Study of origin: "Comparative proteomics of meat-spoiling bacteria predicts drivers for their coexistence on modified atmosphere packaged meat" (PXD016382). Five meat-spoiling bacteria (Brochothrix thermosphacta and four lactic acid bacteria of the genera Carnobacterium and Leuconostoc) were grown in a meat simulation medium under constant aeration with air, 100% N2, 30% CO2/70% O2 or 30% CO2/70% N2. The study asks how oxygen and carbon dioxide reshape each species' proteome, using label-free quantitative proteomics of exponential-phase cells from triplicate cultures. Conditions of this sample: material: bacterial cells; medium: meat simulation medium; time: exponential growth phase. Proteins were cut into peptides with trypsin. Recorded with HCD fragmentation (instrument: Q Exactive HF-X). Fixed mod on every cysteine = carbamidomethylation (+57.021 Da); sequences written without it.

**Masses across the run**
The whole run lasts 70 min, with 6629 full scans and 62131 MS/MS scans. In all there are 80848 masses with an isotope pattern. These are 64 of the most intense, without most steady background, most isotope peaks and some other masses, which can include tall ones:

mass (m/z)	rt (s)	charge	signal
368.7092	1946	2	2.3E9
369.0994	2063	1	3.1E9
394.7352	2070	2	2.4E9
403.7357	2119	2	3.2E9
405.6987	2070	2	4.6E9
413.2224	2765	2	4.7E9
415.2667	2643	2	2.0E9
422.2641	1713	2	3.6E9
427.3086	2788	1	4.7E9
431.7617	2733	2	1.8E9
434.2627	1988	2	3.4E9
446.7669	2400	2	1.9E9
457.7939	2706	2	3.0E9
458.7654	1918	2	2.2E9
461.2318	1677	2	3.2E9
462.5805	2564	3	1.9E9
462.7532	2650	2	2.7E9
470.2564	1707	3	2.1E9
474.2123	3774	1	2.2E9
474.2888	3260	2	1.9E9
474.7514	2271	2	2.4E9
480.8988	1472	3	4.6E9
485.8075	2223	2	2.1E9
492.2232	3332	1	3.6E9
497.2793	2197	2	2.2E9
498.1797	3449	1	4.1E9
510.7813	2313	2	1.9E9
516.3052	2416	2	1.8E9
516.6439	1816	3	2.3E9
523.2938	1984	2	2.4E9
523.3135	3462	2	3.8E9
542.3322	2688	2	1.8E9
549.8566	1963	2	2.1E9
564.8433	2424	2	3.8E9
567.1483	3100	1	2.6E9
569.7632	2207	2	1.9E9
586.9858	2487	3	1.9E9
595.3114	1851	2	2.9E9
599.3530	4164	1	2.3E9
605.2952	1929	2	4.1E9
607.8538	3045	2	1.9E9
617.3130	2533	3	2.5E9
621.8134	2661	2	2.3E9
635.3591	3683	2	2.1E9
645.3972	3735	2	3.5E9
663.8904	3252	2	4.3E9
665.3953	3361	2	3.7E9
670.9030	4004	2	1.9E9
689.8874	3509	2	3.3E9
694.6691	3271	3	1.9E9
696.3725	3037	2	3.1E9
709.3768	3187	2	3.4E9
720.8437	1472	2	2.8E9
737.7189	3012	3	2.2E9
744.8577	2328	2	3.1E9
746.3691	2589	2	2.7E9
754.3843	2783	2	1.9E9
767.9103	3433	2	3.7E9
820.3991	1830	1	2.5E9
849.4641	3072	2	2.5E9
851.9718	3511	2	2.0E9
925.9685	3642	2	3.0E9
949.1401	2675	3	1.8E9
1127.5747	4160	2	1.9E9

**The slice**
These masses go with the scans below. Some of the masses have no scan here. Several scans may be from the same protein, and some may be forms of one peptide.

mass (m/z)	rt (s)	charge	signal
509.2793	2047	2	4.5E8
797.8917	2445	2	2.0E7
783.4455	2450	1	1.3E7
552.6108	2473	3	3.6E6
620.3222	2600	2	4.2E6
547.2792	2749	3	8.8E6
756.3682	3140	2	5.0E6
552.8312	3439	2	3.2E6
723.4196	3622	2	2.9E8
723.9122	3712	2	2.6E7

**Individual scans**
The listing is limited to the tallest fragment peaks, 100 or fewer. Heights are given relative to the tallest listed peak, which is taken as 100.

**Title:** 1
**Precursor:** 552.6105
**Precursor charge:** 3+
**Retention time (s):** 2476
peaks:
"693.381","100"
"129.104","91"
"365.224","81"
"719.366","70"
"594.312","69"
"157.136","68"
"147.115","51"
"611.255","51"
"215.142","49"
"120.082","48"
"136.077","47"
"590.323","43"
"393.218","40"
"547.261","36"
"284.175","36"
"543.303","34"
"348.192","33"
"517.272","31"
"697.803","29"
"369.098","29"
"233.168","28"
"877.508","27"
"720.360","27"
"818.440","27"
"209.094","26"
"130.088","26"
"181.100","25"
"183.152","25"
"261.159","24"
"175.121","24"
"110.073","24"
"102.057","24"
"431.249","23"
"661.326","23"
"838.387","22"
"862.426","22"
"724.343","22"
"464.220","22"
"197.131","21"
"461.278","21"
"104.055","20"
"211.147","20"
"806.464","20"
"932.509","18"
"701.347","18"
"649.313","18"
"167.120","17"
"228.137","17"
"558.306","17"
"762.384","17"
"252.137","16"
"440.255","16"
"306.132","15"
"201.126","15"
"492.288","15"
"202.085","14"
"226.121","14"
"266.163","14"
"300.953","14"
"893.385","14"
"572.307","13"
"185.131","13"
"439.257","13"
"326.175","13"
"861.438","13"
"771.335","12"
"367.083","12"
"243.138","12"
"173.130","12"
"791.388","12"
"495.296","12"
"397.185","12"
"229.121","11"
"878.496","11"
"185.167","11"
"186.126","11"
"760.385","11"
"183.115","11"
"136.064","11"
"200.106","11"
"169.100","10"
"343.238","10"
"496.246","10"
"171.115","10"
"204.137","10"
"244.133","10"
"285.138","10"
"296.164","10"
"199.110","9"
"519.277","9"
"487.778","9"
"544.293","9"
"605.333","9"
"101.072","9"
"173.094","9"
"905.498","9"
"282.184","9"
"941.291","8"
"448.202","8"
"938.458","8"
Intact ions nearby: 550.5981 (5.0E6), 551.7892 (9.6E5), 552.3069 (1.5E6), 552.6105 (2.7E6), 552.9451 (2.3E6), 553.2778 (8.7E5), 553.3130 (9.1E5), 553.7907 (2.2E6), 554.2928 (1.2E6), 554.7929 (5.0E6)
Candidate: KDYGM(ox)LNVEELSNK
Reliability: very strong, 99%
Other candidates: n/a
Ions assigned: 102.057: E immonium, 104.055: M immonium, 129.104: y1-18, 130.088: y1-17, 136.077: Y immonium, 147.115: y1, 226.121: b2-18, 244.133: b2, 261.159: y2, 306.132: b5(2+), 348.192: y3, 461.278: y4, 464.220: b4, 547.261: b5-64, 572.307: y5-18, 590.323: y5, 611.255: b5, 719.366: y6, 724.343: b6, 818.440: y7, 838.387: b7

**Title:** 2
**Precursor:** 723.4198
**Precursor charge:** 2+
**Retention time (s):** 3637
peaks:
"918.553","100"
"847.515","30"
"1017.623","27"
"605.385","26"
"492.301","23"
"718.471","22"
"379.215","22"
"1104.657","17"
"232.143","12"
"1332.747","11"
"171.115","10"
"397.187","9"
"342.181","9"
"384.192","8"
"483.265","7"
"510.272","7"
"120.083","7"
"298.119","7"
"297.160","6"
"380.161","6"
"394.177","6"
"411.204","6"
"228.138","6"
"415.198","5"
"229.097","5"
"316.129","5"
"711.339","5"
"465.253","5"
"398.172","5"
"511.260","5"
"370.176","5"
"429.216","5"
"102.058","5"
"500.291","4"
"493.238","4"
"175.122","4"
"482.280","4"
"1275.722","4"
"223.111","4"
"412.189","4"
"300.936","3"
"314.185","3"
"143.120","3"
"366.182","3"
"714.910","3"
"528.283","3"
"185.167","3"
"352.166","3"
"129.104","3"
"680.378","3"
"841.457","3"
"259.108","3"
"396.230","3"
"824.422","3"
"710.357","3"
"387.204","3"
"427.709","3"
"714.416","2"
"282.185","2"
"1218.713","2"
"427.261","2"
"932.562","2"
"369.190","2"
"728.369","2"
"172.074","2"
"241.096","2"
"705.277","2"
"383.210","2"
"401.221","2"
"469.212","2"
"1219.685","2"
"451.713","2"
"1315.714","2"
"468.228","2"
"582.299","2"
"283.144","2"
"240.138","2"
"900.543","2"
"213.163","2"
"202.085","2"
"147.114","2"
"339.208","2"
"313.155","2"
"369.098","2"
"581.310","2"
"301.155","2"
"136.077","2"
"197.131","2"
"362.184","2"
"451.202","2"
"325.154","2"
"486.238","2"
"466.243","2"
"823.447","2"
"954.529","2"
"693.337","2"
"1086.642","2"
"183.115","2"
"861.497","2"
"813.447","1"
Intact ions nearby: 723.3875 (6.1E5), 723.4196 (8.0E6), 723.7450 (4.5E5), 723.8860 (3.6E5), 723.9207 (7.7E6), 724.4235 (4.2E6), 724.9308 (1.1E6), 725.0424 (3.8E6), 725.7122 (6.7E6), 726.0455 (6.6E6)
Candidate: IGGNSVAEIIIFGR
Reliability: very strong, 99%
Other candidates: n/a
Ions assigned: 102.058: E immonium, 120.083: F immonium, 143.120: a2, 171.115: b2, 172.074: int(GN), 175.122: y1, 202.085: int(NS), 228.138: b3, 229.097: int(GGN), 232.143: y2, 241.096: int(GNS-18), 259.108: int(GNS), 283.144: int(NSV-18), 301.155: int(NSV), 314.185: a4, 316.129: int(GGNS), 325.154: b4-17, 342.181: b4, 362.184: y3-17, 379.215: y3, 401.221: a5, 411.204: b5-18, 412.189: b5-17, 427.261: int(AEII), 429.216: b5, 492.301: y4, 500.291: a6, 510.272: b6-18, 511.260: b6-17, 528.283: b6, 581.310: b7-18, 582.299: b7-17, 605.385: y5, 710.357: b8-18, 711.339: b8-17, 714.416: precursor-18(2+), 714.910: precursor-17(2+), 718.471: y6, 728.369: b8, 823.447: b9-18, 824.422: b9-17, 841.457: b9, 847.515: y7, 900.543: y8-18, 918.553: y8, 1017.623: y9, 1086.642: y10-18, 1104.657: y10, 1275.722: y12, 1315.714: y13-17, 1332.747: y13

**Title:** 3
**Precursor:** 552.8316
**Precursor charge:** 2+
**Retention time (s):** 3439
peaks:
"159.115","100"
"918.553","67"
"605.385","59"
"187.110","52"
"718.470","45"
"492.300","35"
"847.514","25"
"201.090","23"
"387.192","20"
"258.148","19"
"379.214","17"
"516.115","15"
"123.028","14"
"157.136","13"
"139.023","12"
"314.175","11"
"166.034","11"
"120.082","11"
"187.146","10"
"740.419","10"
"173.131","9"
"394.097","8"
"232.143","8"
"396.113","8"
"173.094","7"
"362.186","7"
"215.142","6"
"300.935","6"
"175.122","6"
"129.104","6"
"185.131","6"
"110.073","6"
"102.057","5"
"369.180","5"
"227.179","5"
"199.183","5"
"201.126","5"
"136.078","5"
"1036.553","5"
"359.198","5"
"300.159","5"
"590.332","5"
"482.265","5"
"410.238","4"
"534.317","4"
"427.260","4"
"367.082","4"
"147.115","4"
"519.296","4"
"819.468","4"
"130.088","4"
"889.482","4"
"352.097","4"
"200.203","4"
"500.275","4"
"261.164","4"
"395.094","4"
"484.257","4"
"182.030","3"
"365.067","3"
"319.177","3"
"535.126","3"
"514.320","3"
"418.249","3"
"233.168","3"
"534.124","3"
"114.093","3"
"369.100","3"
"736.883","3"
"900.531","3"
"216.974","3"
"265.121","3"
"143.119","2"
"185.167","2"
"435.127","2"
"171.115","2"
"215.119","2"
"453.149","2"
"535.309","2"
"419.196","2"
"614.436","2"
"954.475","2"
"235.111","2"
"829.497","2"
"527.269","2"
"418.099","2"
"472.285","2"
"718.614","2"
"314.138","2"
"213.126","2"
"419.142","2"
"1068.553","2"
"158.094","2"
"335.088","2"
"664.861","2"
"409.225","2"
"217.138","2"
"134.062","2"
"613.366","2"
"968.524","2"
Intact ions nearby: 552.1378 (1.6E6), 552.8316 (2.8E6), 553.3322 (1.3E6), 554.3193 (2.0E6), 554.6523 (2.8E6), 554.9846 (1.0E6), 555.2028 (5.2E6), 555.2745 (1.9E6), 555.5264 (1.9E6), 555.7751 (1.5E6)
Against scan 2, the neutral mass is about 341.18 Da lighter. Recurring here: scan 2's y1, y2, y3, y4, y5, y6, y7 and y8. Shifted by that mass: scan 2's b6 to 187.110 (b2 here), b8 to 387.192 (b4 here), b9 to 500.275 (b5 here).
Candidate: SVAEIIIFGR
Reliability: very strong, 99%
Other candidates: n/a
Ions assigned: 102.057: E immonium, 120.082: F immonium, 143.119: int(VA-28), 158.094: y1-17, 159.115: a2, 171.115: int(VA), 173.094: int(AE-28), 175.122: y1, 187.110: b2, 199.183: int(II-28), 201.090: int(AE), 215.119: y2-17, 227.179: int(II), 232.143: y2, 233.168: int(IF-28), 258.148: b3, 261.164: int(IF), 300.159: int(VAE), 314.175: int(AEI), 359.198: a4, 362.186: y3-17, 369.180: b4-18, 379.214: y3, 387.192: b4, 427.260: int(AEII), 472.285: a5, 482.265: b5-18, 492.300: y4, 500.275: b5, 605.385: y5, 613.366: b6, 718.470: y6, 829.497: y7-18, 847.514: y7, 918.553: y8

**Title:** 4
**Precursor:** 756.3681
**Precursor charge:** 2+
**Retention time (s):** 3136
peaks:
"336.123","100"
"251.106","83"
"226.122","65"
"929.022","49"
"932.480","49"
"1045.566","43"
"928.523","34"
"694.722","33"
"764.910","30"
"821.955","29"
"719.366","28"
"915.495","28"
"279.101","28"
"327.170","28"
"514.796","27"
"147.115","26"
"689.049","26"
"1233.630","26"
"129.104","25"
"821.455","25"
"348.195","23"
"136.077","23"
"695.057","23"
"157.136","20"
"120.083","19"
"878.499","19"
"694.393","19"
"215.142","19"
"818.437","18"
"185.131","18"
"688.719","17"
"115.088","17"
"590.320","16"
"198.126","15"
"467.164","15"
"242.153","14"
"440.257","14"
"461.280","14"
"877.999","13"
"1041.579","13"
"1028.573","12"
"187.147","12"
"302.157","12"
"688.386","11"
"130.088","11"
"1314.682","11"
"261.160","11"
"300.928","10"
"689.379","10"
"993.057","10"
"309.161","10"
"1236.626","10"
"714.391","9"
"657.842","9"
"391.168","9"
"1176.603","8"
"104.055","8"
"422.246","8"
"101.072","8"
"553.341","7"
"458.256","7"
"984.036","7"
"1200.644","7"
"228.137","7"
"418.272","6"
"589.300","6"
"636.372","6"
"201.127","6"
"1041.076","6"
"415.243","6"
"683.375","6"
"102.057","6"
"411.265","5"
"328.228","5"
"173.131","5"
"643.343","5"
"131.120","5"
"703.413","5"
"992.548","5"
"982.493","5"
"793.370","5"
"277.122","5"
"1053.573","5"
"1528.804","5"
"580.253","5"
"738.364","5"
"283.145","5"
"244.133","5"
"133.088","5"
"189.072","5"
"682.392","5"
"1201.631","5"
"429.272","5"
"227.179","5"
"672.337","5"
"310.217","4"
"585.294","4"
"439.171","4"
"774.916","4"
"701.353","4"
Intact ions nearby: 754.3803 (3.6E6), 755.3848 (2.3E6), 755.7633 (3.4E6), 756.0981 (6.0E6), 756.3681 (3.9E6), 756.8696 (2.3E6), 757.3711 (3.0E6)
Compared with scan 1, the neutral mass is about 144.09 Da lighter. Recurring here: that scan's y1, y2, y3, y4, y5, y6 and y7. Shifted by that mass: that scan's b5 to 467.164 (b4 here), b6 to 580.253 (b5 here).
Candidate: DYGMLNVEELSNK
Reliability: very strong, 99%
Other candidates: n/a
Ions assigned: 102.057: E immonium, 104.055: M immonium, 129.104: y1-18, 130.088: y1-17, 136.077: Y immonium, 147.115: y1, 244.133: y2-17, 251.106: a2, 261.160: y2, 279.101: b2, 302.157: int(GML), 336.123: b3, 348.195: y3, 439.171: a4, 461.280: y4, 467.164: b4, 580.253: b5, 590.320: y5, 701.353: y6-18, 719.366: y6, 793.370: b7, 818.437: y7, 932.480: y8, 1045.566: y9, 1176.603: y10, 1233.630: y11
Probably mixed in: IAPQTLITINGDIPDRETGLK, charge 3, m/z 755.76; its peaks: 185.131: b2, 418.272: y4, 915.495: y8, 1200.644: y11, 1314.682: y12

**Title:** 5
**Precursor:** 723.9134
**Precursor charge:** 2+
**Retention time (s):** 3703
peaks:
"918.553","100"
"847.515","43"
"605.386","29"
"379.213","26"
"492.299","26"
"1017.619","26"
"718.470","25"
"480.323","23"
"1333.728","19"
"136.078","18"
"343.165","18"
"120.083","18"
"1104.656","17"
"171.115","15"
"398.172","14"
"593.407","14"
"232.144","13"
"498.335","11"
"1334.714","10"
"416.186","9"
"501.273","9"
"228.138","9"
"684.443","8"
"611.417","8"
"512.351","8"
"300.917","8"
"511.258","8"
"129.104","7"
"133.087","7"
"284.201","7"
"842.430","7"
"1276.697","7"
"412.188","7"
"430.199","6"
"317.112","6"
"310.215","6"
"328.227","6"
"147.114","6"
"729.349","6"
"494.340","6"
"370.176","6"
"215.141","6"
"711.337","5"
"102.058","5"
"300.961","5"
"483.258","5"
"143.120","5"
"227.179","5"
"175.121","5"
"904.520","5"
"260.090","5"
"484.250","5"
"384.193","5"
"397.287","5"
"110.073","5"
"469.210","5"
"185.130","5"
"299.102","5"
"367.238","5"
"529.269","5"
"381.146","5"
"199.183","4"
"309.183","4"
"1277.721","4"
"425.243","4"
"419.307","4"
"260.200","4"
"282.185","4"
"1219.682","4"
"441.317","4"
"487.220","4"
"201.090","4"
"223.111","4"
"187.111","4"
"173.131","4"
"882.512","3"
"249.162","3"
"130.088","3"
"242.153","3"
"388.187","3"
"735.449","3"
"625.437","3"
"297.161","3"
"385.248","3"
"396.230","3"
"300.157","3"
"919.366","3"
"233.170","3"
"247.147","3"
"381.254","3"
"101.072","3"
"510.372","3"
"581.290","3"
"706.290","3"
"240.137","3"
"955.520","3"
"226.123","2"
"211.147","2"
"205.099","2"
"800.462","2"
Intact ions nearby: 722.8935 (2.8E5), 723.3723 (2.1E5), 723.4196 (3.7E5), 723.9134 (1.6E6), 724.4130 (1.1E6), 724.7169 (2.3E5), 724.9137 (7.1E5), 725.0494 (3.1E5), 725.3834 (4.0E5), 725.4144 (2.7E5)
Compared with scan 2, the neutral mass is about 0.99 Da heavier. Recurring here: scan 2's y3, y4, y5, y6, y7, y8, y9 and y10. Moved by the same mass: scan 2's b4 to 343.165, b5 to 430.199, b6 to 529.269, b8 to 729.349, b9 to 842.430.
Candidate: IGGN(deam)SVAEIIIFGR
Reliability: very strong, 99%
Other candidates: n/a
Ions assigned: 102.058: E immonium, 120.083: F immonium, 143.120: a2, 171.115: b2, 175.121: y1, 187.111: int(SV), 199.183: int(II-28), 201.090: int(AE), 205.099: int(FG), 227.179: int(II), 228.138: b3, 232.144: y2, 260.090: int(GN(deam)S), 300.157: int(VAE), 317.112: int(GGN(deam)S), 343.165: b4, 379.213: y3, 412.188: b5-18, 430.199: b5, 492.299: y4, 501.273: a6, 511.258: b6-18, 529.269: b6, 605.386: y5, 711.337: b8-18, 718.470: y6, 729.349: b8, 842.430: b9, 847.515: y7, 918.553: y8, 955.520: b10, 1017.619: y9, 1104.656: y10, 1219.682: y11, 1276.697: y12, 1333.728: y13

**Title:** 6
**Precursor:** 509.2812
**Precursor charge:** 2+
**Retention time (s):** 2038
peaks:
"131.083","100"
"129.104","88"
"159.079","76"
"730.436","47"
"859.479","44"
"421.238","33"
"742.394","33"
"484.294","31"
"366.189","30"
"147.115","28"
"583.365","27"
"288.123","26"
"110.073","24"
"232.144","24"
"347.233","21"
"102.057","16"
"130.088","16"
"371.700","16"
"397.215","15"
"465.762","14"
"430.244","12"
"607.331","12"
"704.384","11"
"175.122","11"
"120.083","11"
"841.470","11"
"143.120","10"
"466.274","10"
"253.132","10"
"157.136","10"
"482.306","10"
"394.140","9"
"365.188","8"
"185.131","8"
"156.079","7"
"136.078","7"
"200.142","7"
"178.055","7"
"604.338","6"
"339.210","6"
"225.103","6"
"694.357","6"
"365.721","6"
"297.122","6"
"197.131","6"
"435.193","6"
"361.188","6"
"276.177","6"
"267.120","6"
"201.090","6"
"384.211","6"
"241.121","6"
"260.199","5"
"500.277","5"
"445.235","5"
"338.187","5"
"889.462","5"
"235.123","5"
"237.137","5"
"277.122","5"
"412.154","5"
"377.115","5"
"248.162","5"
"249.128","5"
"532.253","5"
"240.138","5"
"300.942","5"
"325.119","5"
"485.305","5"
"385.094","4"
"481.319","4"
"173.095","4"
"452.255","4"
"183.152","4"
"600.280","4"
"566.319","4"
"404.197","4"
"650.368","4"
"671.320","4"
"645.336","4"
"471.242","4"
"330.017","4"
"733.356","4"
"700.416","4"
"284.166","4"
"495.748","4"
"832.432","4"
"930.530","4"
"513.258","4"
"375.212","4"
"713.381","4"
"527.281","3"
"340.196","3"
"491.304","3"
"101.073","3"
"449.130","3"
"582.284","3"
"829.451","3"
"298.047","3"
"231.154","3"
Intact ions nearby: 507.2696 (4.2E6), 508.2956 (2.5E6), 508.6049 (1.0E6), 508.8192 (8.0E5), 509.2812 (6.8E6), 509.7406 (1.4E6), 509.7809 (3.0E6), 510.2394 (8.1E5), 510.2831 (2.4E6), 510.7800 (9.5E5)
Candidate: SAEFVHSLK
Reliability: very strong, 99%
Other candidates: n/a
Ions assigned: 102.057: E immonium, 110.073: H immonium, 120.083: F immonium, 129.104: y1-18, 130.088: y1-17, 131.083: a2, 147.115: y1, 159.079: b2, 173.095: int(AE-28), 201.090: int(AE), 225.103: int(HS), 237.137: int(VH), 249.128: int(EF-28), 260.199: y2, 277.122: int(EF), 288.123: b3, 338.187: int(HSL), 347.233: y3, 365.721: y6(2+), 384.211: int(FVH), 421.238: y7-18(2+), 430.244: y7(2+), 435.193: b4, 465.762: y8(2+), 471.242: int(FVHS), 484.294: y4, 500.277: precursor-18(2+), 583.365: y5, 671.320: b6, 730.436: y6, 841.470: y7-18, 859.479: y7

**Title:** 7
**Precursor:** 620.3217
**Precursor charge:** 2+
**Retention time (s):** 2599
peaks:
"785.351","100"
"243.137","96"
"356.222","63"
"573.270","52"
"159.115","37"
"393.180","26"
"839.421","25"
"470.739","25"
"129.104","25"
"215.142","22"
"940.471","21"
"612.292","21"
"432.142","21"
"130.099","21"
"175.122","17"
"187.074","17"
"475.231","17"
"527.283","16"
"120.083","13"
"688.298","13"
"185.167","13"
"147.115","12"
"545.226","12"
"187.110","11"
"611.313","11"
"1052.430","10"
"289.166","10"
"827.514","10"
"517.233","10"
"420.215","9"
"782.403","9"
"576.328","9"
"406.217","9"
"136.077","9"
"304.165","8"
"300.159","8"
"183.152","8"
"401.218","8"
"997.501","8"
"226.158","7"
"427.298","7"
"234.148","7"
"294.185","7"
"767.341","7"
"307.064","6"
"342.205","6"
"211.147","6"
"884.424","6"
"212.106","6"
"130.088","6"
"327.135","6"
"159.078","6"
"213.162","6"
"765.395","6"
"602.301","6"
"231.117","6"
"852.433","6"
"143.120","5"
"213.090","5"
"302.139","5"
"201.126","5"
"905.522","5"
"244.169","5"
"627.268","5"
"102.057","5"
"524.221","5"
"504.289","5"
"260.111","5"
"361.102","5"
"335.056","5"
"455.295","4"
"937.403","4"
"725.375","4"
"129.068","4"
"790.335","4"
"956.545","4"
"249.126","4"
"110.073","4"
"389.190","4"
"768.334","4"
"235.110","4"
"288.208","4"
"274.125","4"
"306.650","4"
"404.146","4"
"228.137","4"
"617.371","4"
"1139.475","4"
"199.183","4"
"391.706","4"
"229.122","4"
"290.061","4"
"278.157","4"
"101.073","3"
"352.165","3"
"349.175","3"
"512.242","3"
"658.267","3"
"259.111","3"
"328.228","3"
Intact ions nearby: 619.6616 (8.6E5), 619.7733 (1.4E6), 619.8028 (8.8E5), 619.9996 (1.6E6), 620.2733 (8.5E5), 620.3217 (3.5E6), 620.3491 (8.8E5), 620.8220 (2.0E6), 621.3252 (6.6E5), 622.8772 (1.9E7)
Candidate: GELTGGLHGENR
Reliability: strong, 90%
Other candidates: n/a
Ions assigned: 102.057: E immonium, 110.073: H immonium, 159.078: a2, 175.122: y1, 187.074: b2, 228.137: int(GGL), 289.166: y2, 300.159: b3, 391.706: y7(2+), 420.215: y8(2+), 470.739: y9(2+), 475.231: y4, 527.283: y10(2+), 611.313: precursor-18(2+), 612.292: y5, 725.375: y6, 765.395: b8, 782.403: y7, 839.421: y8, 940.471: y9

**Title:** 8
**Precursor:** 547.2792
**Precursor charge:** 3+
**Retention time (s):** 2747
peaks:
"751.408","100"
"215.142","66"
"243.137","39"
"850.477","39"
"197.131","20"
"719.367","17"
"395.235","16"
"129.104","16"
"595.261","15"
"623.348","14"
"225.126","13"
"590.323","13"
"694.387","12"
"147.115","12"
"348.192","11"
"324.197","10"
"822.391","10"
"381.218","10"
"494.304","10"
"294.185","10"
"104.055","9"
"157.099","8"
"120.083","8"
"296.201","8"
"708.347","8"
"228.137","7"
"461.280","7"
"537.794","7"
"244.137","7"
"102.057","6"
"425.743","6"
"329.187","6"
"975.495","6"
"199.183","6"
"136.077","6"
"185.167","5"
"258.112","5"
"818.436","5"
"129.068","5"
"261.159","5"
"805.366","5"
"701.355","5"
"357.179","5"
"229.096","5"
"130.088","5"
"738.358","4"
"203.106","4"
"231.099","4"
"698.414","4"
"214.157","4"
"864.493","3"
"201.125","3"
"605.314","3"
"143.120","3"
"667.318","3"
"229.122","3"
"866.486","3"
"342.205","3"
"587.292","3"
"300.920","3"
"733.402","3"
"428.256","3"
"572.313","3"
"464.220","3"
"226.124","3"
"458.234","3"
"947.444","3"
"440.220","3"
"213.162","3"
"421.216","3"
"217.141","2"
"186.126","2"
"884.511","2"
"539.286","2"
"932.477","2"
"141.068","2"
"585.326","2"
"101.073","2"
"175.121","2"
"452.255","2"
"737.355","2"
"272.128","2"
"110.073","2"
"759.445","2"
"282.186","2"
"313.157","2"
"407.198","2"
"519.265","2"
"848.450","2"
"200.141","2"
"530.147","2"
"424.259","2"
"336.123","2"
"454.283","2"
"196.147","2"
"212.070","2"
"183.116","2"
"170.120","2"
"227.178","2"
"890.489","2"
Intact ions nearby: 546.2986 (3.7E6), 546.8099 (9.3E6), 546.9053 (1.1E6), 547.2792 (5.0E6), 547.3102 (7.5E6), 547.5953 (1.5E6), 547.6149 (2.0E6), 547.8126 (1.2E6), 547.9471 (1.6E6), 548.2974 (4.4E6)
Relative to scan 1, this peptide measures about 15.99 Da lighter. Recurring here: that scan's b4, y1, y2, y3, y4, y5, y6 and y7. Shifted by that mass: scan 1's b5 to 595.261, b6 to 708.347, b7 to 822.391.
Candidate: KDYGMLNVEELSNK
Reliability: very strong, 99%
Other candidates: n/a
Ions assigned: 102.057: E immonium, 104.055: M immonium, 129.104: y1-18, 130.088: y1-17, 136.077: Y immonium, 147.115: y1, 226.124: b2-18, 261.159: y2, 348.192: y3, 407.198: b3, 458.234: y8-17(2+), 461.280: y4, 464.220: b4, 572.313: y5-18, 590.323: y5, 595.261: b5, 701.355: y6-18, 708.347: b6, 719.367: y6, 738.358: b13-18(2+), 805.366: b7-17, 818.436: y7, 822.391: b7, 932.477: y8
Probably mixed in: MNNM(ox)SYSVLMHGLK, charge 3, m/z 547.59; its peaks: 454.283: y4, 585.326: y5, 698.414: y6, 884.511: y8

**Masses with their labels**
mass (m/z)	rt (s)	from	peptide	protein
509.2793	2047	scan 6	SAEFVHSLK	Flavocytochrome c (A0AAW9K2B2)
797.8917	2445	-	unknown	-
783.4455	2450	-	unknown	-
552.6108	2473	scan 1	KDYGM(ox)LNVEELSNK	Helix-turn-helix domain-containing protein (A0AAW9K681)
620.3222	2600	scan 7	GELTGGLHGENR	Flavocytochrome c (A0AAW9K2B2)
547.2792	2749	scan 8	KDYGMLNVEELSNK	Helix-turn-helix domain-containing protein (A0AAW9K681)
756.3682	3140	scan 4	DYGMLNVEELSNK	Helix-turn-helix domain-containing protein (A0AAW9K681)
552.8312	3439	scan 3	SVAEIIIFGR	Flavocytochrome c (A0AAW9K2B2)
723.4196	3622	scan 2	IGGNSVAEIIIFGR	Flavocytochrome c (A0AAW9K2B2)
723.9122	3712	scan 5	IGGN(deam)SVAEIIIFGR	Flavocytochrome c (A0AAW9K2B2)

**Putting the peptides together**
- Scans 1, 4 and 8: 2 peptides of Helix-turn-helix domain-containing protein (RAK27_13735, A0AAW9K681). These scans cover residues 189-202 of its 208 residues.
- Scans 2, 3, 5, 6 and 7: 4 peptides of Flavocytochrome c (RAK27_07835, A0AAW9K2B2). These scans cover residues 471-496 and 502-510 of its 510 residues.